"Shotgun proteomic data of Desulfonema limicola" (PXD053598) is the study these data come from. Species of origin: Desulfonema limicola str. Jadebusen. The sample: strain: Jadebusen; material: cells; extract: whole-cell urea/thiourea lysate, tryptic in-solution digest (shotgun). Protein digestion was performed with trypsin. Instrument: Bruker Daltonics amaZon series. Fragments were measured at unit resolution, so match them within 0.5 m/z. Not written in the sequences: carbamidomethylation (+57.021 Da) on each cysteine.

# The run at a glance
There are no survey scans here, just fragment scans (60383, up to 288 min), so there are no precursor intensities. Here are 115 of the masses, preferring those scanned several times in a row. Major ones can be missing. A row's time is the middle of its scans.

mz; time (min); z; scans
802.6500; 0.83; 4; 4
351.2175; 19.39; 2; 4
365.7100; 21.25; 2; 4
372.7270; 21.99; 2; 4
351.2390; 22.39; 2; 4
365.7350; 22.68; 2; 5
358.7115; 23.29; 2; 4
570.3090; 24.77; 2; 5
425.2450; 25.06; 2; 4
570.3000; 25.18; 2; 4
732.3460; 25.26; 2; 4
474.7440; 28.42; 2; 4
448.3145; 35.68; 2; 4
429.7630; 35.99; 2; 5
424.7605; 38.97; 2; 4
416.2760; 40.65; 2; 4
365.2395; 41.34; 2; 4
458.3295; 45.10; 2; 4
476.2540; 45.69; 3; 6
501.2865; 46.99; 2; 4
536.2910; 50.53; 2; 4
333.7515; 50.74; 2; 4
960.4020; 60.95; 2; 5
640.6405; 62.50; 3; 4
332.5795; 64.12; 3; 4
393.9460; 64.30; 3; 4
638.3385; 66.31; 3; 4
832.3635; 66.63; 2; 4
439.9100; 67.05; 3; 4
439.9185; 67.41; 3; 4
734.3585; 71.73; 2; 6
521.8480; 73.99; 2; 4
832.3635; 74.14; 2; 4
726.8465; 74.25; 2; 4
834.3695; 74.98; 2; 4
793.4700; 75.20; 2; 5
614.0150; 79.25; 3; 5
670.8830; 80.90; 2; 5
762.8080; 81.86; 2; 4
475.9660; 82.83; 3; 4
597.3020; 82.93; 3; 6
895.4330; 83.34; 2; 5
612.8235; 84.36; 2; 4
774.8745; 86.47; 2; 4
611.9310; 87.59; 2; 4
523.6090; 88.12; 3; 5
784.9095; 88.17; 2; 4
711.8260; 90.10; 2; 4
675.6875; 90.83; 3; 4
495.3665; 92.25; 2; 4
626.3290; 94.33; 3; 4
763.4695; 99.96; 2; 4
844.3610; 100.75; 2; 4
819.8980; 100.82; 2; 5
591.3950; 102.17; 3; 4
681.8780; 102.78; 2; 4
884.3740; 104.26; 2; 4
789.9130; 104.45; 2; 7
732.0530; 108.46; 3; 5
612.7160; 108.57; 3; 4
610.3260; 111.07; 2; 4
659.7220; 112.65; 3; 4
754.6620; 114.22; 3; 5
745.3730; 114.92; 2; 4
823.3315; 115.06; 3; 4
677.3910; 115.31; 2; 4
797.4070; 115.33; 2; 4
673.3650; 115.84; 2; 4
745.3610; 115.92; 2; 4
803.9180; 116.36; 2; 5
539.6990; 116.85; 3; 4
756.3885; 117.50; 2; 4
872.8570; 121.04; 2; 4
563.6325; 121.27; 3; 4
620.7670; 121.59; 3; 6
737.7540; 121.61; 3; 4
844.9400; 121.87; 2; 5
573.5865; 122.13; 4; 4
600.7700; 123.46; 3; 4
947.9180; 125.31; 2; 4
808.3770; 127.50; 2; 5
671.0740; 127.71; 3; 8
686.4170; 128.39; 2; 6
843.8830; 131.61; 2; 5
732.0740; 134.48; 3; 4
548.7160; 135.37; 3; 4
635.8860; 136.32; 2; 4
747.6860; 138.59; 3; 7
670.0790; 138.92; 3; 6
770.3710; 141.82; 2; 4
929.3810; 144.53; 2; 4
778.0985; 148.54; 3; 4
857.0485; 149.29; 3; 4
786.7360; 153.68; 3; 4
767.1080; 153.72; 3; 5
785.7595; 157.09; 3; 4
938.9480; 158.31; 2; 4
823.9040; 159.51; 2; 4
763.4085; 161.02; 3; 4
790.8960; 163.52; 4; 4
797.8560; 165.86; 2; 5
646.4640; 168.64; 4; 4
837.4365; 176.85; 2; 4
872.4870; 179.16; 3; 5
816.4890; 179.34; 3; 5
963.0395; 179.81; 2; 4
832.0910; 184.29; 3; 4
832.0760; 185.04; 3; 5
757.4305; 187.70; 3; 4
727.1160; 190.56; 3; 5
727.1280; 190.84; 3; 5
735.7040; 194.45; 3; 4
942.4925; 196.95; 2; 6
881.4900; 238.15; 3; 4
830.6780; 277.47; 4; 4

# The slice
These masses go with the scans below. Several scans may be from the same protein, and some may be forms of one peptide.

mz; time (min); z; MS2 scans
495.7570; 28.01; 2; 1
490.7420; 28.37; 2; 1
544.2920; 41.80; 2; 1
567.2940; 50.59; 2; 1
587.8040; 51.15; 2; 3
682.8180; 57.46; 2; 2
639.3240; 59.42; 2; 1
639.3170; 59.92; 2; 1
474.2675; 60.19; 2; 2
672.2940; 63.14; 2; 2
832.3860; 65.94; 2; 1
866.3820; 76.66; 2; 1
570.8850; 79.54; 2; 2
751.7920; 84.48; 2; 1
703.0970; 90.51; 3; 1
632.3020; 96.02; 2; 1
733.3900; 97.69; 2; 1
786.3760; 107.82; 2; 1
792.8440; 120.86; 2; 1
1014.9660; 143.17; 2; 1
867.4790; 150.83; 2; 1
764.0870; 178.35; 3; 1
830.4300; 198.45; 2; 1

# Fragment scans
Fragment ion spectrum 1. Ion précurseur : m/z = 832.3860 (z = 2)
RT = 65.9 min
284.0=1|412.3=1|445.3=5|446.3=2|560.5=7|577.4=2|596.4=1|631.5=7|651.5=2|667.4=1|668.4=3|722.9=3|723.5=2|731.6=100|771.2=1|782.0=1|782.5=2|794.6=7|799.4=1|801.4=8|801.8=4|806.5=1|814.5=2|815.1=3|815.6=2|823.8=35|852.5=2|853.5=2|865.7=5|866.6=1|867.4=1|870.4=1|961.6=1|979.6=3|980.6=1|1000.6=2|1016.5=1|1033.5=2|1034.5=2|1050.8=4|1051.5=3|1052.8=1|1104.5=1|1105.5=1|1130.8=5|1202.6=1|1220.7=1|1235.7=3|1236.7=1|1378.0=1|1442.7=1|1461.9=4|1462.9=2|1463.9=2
Annotated peaks:
ion	m/z
y4	445.3
y5 +D	560.5
y6 +A	631.5
y7 +Y	794.6
y8 +A	865.7
y9 +N	979.6
y10 +A	1050.8
y12 +GQ	1235.7
y14 +PE	1461.9
y14 2+	731.6
b7-NH3	668.4
precursor-H2O 2+	823.8
y4 M+1	446.3
y8 M+1	866.6
y9 M+1	980.6
y12 M+1	1236.7
y14 M+1	1462.9
Matches:
- TTPEGQANAYADLQGK, 0.99

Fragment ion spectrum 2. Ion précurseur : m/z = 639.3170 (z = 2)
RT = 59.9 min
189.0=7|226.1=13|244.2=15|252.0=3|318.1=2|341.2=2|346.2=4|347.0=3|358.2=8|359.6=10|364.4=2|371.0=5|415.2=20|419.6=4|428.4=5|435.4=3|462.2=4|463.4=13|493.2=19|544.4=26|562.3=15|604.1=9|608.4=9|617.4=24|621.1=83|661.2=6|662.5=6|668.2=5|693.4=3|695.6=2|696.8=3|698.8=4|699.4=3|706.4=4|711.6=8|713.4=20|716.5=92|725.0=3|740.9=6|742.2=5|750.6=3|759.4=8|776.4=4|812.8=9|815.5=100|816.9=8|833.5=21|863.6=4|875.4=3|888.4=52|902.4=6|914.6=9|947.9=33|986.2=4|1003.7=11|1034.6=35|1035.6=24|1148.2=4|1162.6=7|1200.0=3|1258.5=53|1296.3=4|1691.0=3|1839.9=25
Annotated peaks:
ion	m/z
y2 +PK	244.2
y3 +N	358.2
y4 +G	415.2
y6 +DS	617.4
y7 +V	716.5
y8 +V	815.5
y9 +V	914.6
y10 2+ +A	493.2
b3 +EYA	364.4
b4 +V	463.4
b5 +V	562.3
b7 +VD	776.4
b8 +S	863.6
b10 +GN	1034.6
y2-H2O	226.1
y3-NH3	341.2
y7-NH3	699.4
b3-H2O	346.2
b5-H2O	544.4
b7-NH3	759.4
b9-H2O	902.4
a4	435.4
b10 M+1	1035.6
Matches:
- EYAVVVDSGNPK, 0.99

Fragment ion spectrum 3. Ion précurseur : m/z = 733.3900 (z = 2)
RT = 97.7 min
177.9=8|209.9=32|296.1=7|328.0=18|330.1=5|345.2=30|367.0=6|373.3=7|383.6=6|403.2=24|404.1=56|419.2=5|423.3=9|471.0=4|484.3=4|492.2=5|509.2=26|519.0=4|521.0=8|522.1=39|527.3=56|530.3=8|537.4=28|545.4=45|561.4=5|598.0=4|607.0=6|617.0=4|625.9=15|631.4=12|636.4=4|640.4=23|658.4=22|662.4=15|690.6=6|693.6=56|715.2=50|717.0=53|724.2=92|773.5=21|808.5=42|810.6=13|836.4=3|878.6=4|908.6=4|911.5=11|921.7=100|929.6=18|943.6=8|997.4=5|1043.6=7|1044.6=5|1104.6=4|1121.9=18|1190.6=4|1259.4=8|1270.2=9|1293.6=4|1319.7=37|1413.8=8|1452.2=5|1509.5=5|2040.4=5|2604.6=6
Annotated peaks:
ion	m/z
y3 +YIK	423.3
y4 +N	537.4
y5 +V	636.4
y6 +G	693.6
y7 +D	808.5
y8 +I	921.7
y10 2+ +TV	561.4
b3 +TDQ	345.2
b5 +TV	545.4
b6 +I	658.4
b7 +D	773.5
b9 +GV	929.6
b10 +N	1043.6
b12 +YI	1319.7
y10-NH3	1104.6
b5-H2O	527.3
b6-H2O	640.4
b9-H2O	911.5
precursor-H2O 2+	724.2
b10 M+1	1044.6
Matches:
- TDQTVIDGVNYIK, 0.99

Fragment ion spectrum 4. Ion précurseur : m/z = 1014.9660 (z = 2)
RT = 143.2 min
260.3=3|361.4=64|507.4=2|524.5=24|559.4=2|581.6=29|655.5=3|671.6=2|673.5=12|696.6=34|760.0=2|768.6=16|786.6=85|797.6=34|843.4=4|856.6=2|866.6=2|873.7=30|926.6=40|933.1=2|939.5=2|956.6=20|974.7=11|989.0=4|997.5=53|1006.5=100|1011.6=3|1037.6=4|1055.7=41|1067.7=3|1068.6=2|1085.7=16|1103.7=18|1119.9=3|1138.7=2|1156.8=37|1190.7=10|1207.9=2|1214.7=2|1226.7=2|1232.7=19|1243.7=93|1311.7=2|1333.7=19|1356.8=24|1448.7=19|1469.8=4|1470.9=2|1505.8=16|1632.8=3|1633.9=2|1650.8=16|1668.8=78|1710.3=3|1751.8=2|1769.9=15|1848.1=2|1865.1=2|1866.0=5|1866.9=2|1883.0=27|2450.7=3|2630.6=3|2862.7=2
Annotated peaks:
ion	m/z
y2 +LK	260.3
y3 +T	361.4
y4 +Y	524.5
y5 +G	581.6
y6 +D	696.6
y7 +T	797.6
y8 +E	926.6
y9 +E	1055.7
y10 +T	1156.8
y11 +S	1243.7
y12 +L	1356.8
y13 +L	1469.8
y15 2+ +SE	843.4
b6	673.5
b7 +L	786.6
b8 +S	873.7
b9 +T	974.7
b10 +E	1103.7
b11 +E	1232.7
b12 +T	1333.7
b13 +D	1448.7
b14 +G	1505.8
b15 +Y	1668.8
b16 +T	1769.9
b17 +L	1883.0
y4-NH3	507.4
y9-H2O	1037.6
y10-H2O	1138.7
y11-NH3	1226.7
b6-H2O	655.5
b7-H2O	768.6
b9-H2O	956.6
b10-H2O	1085.7
b11-H2O	1214.7
b15-H2O	1650.8
b16-H2O	1751.8
b17-H2O	1865.1
b17-NH3	1866.0
precursor-H2O 2+	1006.5
y13 M+1	1470.9
b17-NH3 M+1	1866.9
Matches:
- DLDSELLSTEETDGYTLK, 0.99

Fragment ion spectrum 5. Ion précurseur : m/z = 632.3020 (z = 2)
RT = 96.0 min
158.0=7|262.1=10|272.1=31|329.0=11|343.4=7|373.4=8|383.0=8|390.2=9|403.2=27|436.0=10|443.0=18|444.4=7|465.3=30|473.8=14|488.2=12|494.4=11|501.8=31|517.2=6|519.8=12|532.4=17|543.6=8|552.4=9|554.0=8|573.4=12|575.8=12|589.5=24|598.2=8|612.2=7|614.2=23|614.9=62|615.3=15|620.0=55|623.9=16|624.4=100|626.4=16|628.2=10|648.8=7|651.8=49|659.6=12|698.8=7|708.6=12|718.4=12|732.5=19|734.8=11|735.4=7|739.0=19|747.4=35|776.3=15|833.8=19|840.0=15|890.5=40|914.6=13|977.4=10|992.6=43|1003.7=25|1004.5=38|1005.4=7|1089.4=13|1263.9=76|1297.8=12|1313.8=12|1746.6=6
Annotated peaks:
ion	m/z
y2 +PR	272.1
y3 +M	403.2
y4 +E	532.4
y6 +ED	776.3
y7 +N	890.5
y8 +L	1003.7
y9 2+ +F	575.8
b4	488.2
b6 +ED	732.5
b8 +EM	992.6
b9 +P	1089.4
y1-NH3	158.0
a5	589.5
Matches:
- IFLNEDEMPR, 0.95

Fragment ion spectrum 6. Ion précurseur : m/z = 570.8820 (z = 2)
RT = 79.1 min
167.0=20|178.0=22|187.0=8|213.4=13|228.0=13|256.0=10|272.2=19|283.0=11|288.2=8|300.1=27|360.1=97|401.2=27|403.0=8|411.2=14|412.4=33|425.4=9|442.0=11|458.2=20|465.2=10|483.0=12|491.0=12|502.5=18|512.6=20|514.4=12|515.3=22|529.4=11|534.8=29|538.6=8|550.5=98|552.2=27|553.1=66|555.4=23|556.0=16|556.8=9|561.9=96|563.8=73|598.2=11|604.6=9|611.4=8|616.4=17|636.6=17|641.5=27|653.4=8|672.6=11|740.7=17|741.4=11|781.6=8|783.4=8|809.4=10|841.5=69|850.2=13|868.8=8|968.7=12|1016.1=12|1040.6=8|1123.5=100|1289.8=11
Annotated peaks: nothing assigned
Matches: no reliable match

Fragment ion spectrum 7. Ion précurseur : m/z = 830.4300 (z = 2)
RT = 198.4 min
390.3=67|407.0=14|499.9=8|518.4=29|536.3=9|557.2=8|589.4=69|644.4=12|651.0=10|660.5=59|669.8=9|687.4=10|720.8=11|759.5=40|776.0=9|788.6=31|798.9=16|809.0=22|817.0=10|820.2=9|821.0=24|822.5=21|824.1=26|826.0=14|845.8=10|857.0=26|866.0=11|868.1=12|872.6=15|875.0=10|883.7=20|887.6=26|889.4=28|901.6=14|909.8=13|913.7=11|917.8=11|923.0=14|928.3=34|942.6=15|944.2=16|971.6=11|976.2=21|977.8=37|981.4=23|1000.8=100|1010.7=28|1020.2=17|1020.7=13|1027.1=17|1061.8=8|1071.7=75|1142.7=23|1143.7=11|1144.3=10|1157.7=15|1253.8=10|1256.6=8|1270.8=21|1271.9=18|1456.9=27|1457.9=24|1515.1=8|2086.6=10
Annotated peaks:
ion	m/z
y3 +WGK	390.3
y4 +Q	518.4
y5 +A	589.4
y6 +A	660.5
y7 +V	759.5
y8 +L	872.6
b7	788.6
b8 +L	901.6
b9 +V	1000.8
b10 +A	1071.7
b11 +A	1142.7
b12 +Q	1270.8
b13 +W	1456.9
b12-NH3	1253.8
b11 M+1	1143.7
b12 M+1	1271.9
b13 M+1	1457.9
Matches:
- IDVTDIMLVAAQWGK, 0.99

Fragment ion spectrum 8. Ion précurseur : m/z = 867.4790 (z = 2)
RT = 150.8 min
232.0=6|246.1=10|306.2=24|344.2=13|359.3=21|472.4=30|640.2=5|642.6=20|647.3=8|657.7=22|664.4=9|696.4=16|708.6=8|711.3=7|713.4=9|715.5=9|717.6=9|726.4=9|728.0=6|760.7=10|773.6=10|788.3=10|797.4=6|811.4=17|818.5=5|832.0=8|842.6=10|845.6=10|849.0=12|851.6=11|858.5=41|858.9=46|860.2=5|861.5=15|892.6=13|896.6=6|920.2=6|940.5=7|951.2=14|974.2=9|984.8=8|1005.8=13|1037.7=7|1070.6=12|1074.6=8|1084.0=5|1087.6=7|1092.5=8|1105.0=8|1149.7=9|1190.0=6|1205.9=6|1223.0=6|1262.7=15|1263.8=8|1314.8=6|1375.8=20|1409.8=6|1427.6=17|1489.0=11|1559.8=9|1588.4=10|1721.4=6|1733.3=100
Annotated peaks:
ion	m/z
y2 +AR	246.1
y3 +L	359.3
y4 +L	472.4
y6 +GI	642.6
y7 +A	713.4
y8 +E	842.6
y9 +Y	1005.8
y11 +EA	1205.9
b8	892.6
b10 +EA	1092.5
b11 +G	1149.7
b12 +I	1262.7
b13 +L	1375.8
b14 +L	1489.0
b15 +A	1559.8
y7-NH3	696.4
b6-H2O	640.2
b7-H2O	711.3
b10-H2O	1074.6
precursor-H2O 2+	858.9
b12 M+1	1263.8
Matches:
- SVTQLEAYEAGILLAR, 0.99

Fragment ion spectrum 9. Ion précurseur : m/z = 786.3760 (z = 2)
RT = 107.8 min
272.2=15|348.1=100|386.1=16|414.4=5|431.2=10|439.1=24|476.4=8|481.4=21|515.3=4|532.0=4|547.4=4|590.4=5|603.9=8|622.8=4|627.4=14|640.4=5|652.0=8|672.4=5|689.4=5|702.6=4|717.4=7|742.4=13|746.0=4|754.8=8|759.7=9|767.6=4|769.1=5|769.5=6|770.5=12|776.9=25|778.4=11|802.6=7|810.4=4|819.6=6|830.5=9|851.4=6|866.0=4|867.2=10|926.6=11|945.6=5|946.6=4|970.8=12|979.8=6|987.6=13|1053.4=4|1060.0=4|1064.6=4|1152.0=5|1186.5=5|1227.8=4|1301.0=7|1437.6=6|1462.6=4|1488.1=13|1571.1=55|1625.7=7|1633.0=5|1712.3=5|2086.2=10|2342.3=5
Annotated peaks:
ion	m/z
y2 +PR	272.2
y3 +N	386.1
y5 +IQ	627.4
y6 +D	742.4
y10	1227.8
b6	717.4
b7 +I	830.5
b8 +D	945.6
b10 +IQ	1186.5
a6	689.4
precursor-H2O 2+	776.9
Matches:
- MVNGEWIDIQNPR, 0.90

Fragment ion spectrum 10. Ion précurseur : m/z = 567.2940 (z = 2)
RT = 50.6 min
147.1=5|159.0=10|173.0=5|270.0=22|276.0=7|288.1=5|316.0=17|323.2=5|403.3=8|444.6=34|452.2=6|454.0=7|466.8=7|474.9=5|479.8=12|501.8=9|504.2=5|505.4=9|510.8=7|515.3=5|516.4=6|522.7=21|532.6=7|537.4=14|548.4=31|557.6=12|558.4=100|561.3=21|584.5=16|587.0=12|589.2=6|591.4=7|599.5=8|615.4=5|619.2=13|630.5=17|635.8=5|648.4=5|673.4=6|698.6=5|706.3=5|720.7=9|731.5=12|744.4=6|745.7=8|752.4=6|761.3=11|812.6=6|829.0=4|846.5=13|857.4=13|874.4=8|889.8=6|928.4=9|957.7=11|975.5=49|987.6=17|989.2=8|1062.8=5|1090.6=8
Annotated peaks:
ion	m/z
y1 +K	147.1
y5	515.3
y6 +D	630.5
y6 2+	316.0
y7 +T	731.5
y8 +D	846.5
y9 +E	975.5
b2 +AS	159.0
b3 +E	288.1
b4 +D	403.3
b5 +T	504.2
b6 +D	619.2
b8 +AA	761.3
b9 +L	874.4
b10 +I	987.6
precursor-H2O 2+	558.4
Matches:
- ASEDTDAALIK, 0.99

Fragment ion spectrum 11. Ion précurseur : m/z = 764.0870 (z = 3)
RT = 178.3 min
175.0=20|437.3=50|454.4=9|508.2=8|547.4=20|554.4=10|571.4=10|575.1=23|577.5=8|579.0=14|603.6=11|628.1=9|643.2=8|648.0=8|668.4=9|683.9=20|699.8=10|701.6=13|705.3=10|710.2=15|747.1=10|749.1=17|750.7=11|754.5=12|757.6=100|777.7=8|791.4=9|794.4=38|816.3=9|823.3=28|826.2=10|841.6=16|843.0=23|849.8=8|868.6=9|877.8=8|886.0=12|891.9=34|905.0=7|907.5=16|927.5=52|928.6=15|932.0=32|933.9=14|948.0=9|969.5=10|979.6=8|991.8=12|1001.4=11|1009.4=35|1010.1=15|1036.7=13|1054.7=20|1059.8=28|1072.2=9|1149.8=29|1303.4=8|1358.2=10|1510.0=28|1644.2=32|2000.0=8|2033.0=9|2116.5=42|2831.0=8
Annotated peaks:
ion	m/z
y1 +R	175.0
y3 +YV	437.3
y4 +A	508.2
y7 +DNG	794.4
y8 +L	907.5
y8 2+	454.4
y9 +F	1054.7
y10 2+ +S	571.4
y11 2+ +I	628.1
y17 2+	933.9
b10	979.6
b11 +G	1036.7
b12 +I	1149.8
b15 2+ +SFL	749.1
b18 2+ +DNG	891.9
b19 2+ +A	927.5
b20 2+ +Y	1009.4
b21 +V	2116.5
y5-H2O	547.4
b9-NH3	849.8
b20-NH3	2000.0
Matches:
- APAALNTNLLGISFLDNGAYVR, 0.99

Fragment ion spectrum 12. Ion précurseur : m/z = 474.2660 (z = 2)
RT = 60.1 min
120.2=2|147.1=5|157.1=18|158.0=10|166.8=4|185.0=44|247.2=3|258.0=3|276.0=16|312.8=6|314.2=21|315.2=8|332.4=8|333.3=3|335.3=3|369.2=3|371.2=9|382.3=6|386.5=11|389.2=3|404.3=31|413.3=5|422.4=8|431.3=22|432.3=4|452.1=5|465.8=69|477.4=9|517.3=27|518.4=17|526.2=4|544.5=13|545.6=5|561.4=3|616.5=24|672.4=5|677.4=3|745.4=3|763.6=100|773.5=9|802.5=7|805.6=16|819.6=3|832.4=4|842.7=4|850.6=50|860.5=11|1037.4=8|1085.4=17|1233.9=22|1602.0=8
Annotated peaks:
ion	m/z
y1 +K	147.1
y2 +E	276.0
y3 +Q	404.3
y4 +I	517.3
y5 +V	616.5
y6 +F	763.6
y6 2+	382.3
y7 +S	850.6
b2 +PS	185.0
b3 +F	332.4
b4 +V	431.3
b5 +I	544.5
b6 +Q	672.4
y3-H2O	386.5
y6-H2O	745.4
y7-H2O	832.4
b3-H2O	314.2
b4-H2O	413.3
a2	157.1
a7	773.5
immonium F	120.2
b4 M+1	432.3
b5 M+1	545.6
Matches:
- PSFVIQEK, 0.99

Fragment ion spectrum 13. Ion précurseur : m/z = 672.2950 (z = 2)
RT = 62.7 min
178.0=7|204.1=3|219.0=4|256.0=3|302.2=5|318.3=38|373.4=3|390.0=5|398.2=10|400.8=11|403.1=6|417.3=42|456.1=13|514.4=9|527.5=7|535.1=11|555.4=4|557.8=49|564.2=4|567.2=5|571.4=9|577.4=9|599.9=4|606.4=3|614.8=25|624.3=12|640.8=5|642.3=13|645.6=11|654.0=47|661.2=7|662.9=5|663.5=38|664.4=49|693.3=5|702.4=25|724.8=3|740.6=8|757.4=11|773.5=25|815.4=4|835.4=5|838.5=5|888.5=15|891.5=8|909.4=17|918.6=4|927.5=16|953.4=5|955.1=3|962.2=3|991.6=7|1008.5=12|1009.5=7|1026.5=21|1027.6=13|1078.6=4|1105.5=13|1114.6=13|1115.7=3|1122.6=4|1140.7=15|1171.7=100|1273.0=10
Annotated peaks:
ion	m/z
y2 +GK	204.1
y3 +N	318.3
y4 +V	417.3
y7 +DGL	702.4
y8 +A	773.5
y9 +D	888.5
y11 +PE	1114.6
y11 2+	557.8
y12 +G	1171.7
y13 2+ +G	614.8
b5	456.1
b6 +D	571.4
b7 +A	642.3
b8 +D	757.4
b10 +GL	927.5
b11 +V	1026.5
b12 +N	1140.7
y12-H2O 2+	577.4
b7-H2O	624.3
b10-H2O	909.4
b11-H2O	1008.5
b12-H2O	1122.6
precursor-H2O 2+	663.5
b11 M+1	1027.6
y11 M+1	1115.7
Matches:
- DGGPEDADGLVNGK, 0.99

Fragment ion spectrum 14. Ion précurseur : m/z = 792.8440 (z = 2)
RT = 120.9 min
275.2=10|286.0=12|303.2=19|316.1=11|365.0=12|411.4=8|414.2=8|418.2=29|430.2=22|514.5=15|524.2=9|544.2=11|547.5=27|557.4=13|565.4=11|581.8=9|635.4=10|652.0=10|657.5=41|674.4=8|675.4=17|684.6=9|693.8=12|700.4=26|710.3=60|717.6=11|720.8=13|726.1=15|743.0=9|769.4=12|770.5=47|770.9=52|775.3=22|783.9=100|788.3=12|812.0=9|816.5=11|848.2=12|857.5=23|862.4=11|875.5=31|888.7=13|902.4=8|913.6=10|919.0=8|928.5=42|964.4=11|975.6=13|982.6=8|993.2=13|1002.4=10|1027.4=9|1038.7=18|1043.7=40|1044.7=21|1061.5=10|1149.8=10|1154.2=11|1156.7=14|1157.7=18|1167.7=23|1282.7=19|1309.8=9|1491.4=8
Annotated peaks:
ion	m/z
y3 +AGR	303.2
y4 +D	418.2
y5 +E	547.5
y6 +Y	710.3
y8 +MS	928.5
y9 +D	1043.7
y10 +L	1156.7
y11 2+ +L	635.4
b3 +LSD	316.1
b6 +LLD	657.5
b7 +M	788.3
b8 +S	875.5
b9 +Y	1038.7
b10 +E	1167.7
b11 +D	1282.7
b4-H2O	411.4
b7-H2O	770.5
b8-H2O	857.5
a5	514.5
precursor-H2O 2+	783.9
y9 M+1	1044.7
Matches:
- LSDLLDMSYEDAGR, 0.99

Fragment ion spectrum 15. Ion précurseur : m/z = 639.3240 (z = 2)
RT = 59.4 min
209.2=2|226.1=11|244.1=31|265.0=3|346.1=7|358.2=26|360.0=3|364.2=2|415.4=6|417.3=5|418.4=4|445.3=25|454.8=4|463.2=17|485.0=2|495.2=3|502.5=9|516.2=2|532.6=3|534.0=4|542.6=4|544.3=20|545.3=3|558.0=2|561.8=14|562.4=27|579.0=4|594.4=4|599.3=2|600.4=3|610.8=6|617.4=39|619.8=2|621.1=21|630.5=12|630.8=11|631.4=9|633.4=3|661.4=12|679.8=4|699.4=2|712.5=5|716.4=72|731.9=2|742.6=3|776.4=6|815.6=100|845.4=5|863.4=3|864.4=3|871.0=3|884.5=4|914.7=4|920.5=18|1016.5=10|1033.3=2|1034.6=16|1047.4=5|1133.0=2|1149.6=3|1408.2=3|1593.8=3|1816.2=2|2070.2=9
Same precursor as scan 2 and at about the same time. Shared peaks include that scan's b8, b10, y2, y3, y4, y6, y7 and y8.
Annotated peaks:
ion	m/z
y2 +PK	244.1
y3 +N	358.2
y4 +G	415.4
y5 +S	502.5
y6 +D	617.4
y7 +V	716.4
y8 +V	815.6
b3 +EYA	364.2
b4 +V	463.2
b5 +V	562.4
b6 +V	661.4
b7 +D	776.4
b8 +S	863.4
b9 +G	920.5
b10 +N	1034.6
y2-H2O	226.1
y6-H2O	599.3
y6-NH3	600.4
y7-NH3	699.4
b3-H2O	346.1
b4-H2O	445.3
b5-H2O	544.3
b8-H2O	845.4
b10-H2O	1016.5
a6	633.4
precursor-H2O 2+	630.5
Matches:
- EYAVVVDSGNPK, 0.99

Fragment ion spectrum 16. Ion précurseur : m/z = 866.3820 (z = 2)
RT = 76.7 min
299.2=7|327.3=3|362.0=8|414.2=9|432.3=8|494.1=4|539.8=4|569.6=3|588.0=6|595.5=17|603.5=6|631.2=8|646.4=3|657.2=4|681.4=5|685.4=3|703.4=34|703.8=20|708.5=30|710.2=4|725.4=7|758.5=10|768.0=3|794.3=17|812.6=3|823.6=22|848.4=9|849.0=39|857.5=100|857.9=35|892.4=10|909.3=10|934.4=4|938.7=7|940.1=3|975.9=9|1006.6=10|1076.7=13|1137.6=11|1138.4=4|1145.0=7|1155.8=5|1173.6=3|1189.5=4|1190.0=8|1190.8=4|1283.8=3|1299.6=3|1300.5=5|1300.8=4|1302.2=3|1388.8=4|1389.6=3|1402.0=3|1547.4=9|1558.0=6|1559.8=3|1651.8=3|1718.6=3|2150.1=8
Annotated peaks:
ion	m/z
y4	432.3
y5 +Y	595.5
y6 +L	708.5
y7 +D	823.6
y8 +D	938.7
y10 +NH	1189.5
y12 2+ +SE	703.4
b2 +YY	327.3
b3 +S	414.2
b5 +EN	657.2
b6 +H	794.3
b7 +D	909.3
b9 +DL	1137.6
b10 +Y	1300.5
b13 +SGL	1558.0
y12-NH3	1388.8
b7-NH3	892.4
b8-H2O	1006.6
a2	299.2
precursor-H2O 2+	857.5
b9 M+1	1138.4
y12-NH3 M+1	1389.6
Matches:
- YYSENHDDLYSGLR, 0.99

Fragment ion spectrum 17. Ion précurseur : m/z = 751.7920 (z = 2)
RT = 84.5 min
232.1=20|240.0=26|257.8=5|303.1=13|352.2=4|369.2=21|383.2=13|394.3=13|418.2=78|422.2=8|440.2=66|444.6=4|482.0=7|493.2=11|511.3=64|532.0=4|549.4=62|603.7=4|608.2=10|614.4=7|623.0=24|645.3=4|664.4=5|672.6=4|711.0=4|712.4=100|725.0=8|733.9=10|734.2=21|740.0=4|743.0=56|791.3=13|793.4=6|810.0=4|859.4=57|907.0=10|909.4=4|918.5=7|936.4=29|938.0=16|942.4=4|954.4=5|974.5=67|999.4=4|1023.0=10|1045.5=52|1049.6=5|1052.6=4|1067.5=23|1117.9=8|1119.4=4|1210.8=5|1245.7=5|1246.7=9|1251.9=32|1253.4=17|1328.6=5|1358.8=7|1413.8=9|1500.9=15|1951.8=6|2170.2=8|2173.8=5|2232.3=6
Annotated peaks:
ion	m/z
y2 +GR	232.1
y3 +A	303.1
y4 +D	418.2
y5 +M	549.4
y6 +Y	712.4
y7 +F	859.4
y8 +D	974.5
y9 +A	1045.5
y11 +EA	1245.7
b7	791.3
b8 +Y	954.4
b12	1328.6
y11-H2O 2+	614.4
b2-H2O	240.0
b3-H2O	369.2
b4-H2O	440.2
b5-H2O	511.3
b8-H2O	936.4
b9-H2O	1067.5
b11-H2O	1253.4
precursor-H2O 2+	743.0
Matches:
- EQEAADFYMDAGR, 0.99

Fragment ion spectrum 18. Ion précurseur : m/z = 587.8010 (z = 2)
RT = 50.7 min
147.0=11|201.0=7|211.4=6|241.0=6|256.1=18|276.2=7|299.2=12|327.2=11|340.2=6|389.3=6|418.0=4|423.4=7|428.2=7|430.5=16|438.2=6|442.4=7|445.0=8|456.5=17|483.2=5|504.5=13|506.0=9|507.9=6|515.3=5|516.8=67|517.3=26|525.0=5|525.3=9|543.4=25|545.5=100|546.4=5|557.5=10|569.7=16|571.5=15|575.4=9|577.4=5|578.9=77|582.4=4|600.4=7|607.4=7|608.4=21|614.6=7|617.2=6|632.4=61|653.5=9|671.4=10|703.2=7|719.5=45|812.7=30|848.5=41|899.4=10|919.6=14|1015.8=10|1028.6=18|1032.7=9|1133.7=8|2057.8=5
Annotated peaks:
ion	m/z
y1 +K	147.0
y2 +E	276.2
y3 +L	389.3
y4 +D	504.5
y5 +A	575.4
y6 +G	632.4
y7 +S	719.5
y8 +E	848.5
y9 +A	919.6
y10 +L	1032.7
y10 2+	516.8
b3 +AAL	256.1
b4 +A	327.2
b5 +E	456.5
b6 +S	543.4
b7 +G	600.4
b8 +A	671.4
b10 +DL	899.4
b11 +E	1028.6
y5-H2O	557.5
y6-H2O	614.6
y10-H2O 2+	507.9
b5-H2O	438.2
b6-H2O	525.3
b7-H2O	582.4
b8-H2O	653.5
a4	299.2
a5	428.2
a6	515.3
precursor-H2O 2+	578.9
Matches:
- AALAESGADLEK, 0.99

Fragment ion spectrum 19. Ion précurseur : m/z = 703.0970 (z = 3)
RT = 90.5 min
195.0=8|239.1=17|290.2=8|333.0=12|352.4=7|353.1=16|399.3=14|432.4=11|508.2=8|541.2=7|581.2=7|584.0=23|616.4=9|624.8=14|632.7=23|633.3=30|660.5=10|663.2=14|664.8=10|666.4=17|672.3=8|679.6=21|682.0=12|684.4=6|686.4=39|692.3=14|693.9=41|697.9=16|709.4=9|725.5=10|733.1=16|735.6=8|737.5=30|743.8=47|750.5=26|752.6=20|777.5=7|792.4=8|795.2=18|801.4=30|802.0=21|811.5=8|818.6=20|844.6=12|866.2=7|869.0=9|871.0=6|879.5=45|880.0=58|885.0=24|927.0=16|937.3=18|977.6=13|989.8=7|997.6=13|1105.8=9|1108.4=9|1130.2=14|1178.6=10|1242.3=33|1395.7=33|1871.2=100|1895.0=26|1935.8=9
Annotated peaks: nothing assigned
Matches: not identified

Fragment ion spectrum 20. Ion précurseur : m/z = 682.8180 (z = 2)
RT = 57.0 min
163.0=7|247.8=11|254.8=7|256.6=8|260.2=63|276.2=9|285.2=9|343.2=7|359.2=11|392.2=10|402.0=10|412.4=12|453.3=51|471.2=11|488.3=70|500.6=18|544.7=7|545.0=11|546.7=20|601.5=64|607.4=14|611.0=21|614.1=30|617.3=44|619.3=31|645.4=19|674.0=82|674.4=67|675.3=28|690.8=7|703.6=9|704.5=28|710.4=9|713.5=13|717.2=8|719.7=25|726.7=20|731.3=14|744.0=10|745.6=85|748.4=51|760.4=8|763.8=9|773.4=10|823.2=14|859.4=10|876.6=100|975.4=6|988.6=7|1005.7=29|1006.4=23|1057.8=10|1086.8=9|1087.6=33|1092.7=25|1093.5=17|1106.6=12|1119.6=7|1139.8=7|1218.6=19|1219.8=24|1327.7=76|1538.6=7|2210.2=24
Annotated peaks:
ion	m/z
y2 +LK	260.2
y3 +V	359.2
y4 +E	488.3
y5 +E	617.3
y6 +Q	745.6
y7 +M	876.6
y8 +E	1005.7
y9 +S	1092.7
y9 2+	546.7
y10 2+ +Q	611.0
b7	748.4
b9 +EE	1006.4
b11 +VL	1218.6
b4-NH3	343.2
b5-H2O	471.2
b7-NH3	731.3
b8-H2O	859.4
b10-H2O	1087.6
precursor-H2O 2+	674.0
y9 M+1	1093.5
Matches:
- SGQSEMQEEVLK, 0.99

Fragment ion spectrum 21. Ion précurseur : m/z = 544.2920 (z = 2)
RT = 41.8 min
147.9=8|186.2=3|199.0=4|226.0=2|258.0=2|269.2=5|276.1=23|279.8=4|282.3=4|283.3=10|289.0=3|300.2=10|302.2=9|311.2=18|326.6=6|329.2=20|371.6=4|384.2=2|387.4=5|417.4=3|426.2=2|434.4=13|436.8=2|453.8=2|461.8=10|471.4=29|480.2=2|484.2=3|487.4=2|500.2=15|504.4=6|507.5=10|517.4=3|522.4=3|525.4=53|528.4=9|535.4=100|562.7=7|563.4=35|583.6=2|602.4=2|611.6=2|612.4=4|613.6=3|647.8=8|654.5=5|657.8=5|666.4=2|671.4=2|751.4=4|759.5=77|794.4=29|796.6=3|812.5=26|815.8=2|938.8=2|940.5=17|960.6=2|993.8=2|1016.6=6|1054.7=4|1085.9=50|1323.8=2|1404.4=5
Annotated peaks:
ion	m/z
y2 +KE	276.1
y4 +GT	434.4
y5 +E	563.4
y5 2+	282.3
y7 +PV	759.5
y8 2+ +L	436.8
y10 +GS	1016.6
b4	329.2
b5 +P	426.2
b6 +V	525.4
b7 +E	654.5
b9 +GT	812.5
b10 +K	940.5
b4-H2O	311.2
b9-H2O	794.4
b10-H2O 2+	461.8
precursor-H2O 2+	535.4
Matches:
- AGSLPVEGTKE, 0.99

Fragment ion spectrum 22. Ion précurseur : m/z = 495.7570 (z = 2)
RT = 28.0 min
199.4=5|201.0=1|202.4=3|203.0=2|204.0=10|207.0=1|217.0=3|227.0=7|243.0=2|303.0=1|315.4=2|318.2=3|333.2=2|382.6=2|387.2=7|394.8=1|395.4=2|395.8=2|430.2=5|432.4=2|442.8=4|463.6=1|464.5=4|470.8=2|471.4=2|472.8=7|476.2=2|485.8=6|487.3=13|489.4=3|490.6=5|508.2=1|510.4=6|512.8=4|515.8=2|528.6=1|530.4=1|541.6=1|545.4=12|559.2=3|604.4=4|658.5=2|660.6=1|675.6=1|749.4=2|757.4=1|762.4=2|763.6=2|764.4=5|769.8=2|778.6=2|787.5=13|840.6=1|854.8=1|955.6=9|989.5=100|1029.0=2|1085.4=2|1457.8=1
Annotated peaks:
ion	m/z
y2 +GK	204.0
y4 +VE	432.4
y5 +I	545.4
y8 2+ +ADK	430.2
b2 +MA	203.0
b3 +D	318.2
b5 +KI	559.2
b7 +VE	787.5
Matches:
- MADKIVEGK, 0.95

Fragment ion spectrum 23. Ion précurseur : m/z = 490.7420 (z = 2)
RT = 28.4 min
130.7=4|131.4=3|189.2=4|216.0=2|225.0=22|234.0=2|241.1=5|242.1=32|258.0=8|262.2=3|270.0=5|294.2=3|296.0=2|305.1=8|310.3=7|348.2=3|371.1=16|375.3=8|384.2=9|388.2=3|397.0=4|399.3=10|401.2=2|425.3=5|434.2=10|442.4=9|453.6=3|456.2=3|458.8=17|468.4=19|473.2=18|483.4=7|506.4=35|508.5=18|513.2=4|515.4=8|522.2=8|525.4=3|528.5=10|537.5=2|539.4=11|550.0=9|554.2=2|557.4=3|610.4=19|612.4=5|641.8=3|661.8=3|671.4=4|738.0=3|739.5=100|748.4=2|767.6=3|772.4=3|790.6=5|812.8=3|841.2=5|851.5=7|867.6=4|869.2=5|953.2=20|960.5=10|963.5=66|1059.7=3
Annotated peaks:
ion	m/z
y3 +TGK	305.1
y4 +Y	468.4
y5 +A	539.4
y6 +A	610.4
y7 +E	739.5
y8 +Q	867.6
y8 2+	434.2
b2 +IQ	242.1
b3 +E	371.1
b4 +A	442.4
b5 +A	513.2
Matches:
- IQEAAYTGK, 0.99

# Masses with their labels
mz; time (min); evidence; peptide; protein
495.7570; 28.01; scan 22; MADKIVEGK; tsf
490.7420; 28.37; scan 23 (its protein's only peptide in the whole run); IQEAAYTGK; glnB1 (rests on one peptide)
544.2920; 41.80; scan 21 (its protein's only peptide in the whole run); AGSLPVEGTKE; Poly(Hydroxyalcanoate) granule associated protein domain-containing protein (A0A975B7A7) (rests on one peptide)
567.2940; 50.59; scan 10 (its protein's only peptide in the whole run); ASEDTDAALIK; rplJ (rests on one peptide)
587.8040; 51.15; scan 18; AALAESGADLEK; tsf
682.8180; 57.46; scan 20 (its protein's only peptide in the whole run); SGQSEMQEEVLK; Outer membrane efflux protein domain-containing protein (A0A975BBX8) (rests on one peptide)
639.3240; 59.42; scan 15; EYAVVVDSGNPK; Terpenoid cyclase domain-containing protein (A0A975GID3)
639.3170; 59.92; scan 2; EYAVVVDSGNPK; Terpenoid cyclase domain-containing protein (A0A975GID3)
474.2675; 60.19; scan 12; PSFVIQEK; aprB
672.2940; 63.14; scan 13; DGGPEDADGLVNGK; Terpenoid cyclase domain-containing protein (A0A975GID3)
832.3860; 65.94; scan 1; TTPEGQANAYADLQGK; aprB
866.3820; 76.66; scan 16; YYSENHDDLYSGLR; Terpenoid cyclase domain-containing protein (A0A975GID3)
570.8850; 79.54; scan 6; unassigned; -
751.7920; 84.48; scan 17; EQEAADFYMDAGR; Ferritin-like domain-containing protein (A0A975BBA7)
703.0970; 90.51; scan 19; unassigned; -
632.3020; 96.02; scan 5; IFLNEDEMPR; trpB1
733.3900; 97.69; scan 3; TDQTVIDGVNYIK; Terpenoid cyclase domain-containing protein (A0A975GID3)
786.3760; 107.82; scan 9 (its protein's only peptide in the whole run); MVNGEWIDIQNPR; 3-keto-disaccharide hydrolase domain-containing protein (A0A975BC42) (rests on one peptide)
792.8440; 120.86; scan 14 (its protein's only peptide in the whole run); LSDLLDMSYEDAGR; UPF0251 protein dnl_45030 (A0A975GI45) (rests on one peptide)
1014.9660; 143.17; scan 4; DLDSELLSTEETDGYTLK; aprB
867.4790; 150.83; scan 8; SVTQLEAYEAGILLAR; trpB1
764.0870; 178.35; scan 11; APAALNTNLLGISFLDNGAYVR; Terpenoid cyclase domain-containing protein (A0A975GID3)
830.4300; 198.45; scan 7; IDVTDIMLVAAQWGK; Terpenoid cyclase domain-containing protein (A0A975GID3)

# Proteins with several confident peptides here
- Scans 1, 4 and 12: 3 peptides of Adenylylsulfate reductase, subunit beta (aprB, A0A975GFL4). These scans cover residues 2-9 and 106-139 of its 145 residues.
- Scans 2, 3, 7, 11, 13, 15 and 16: 6 peptides of Terpenoid cyclase domain-containing protein (dnl_46020, A0A975GID3). These scans cover residues 41-54, 173-184, 273-294, 650-662, 1093-1106 and 1168-1182 of its 1185 residues.
- Scans 5 and 8: 2 peptides of Tryptophan synthase beta chain (trpB1, A0A975B684). These scans cover residues 6-15 and 358-373 of its 458 residues.
- Scans 18 and 22: 2 peptides of Elongation factor Ts (tsf, A0A975BBU8). These scans cover residues 25-36 and 140-148 of its 198 residues.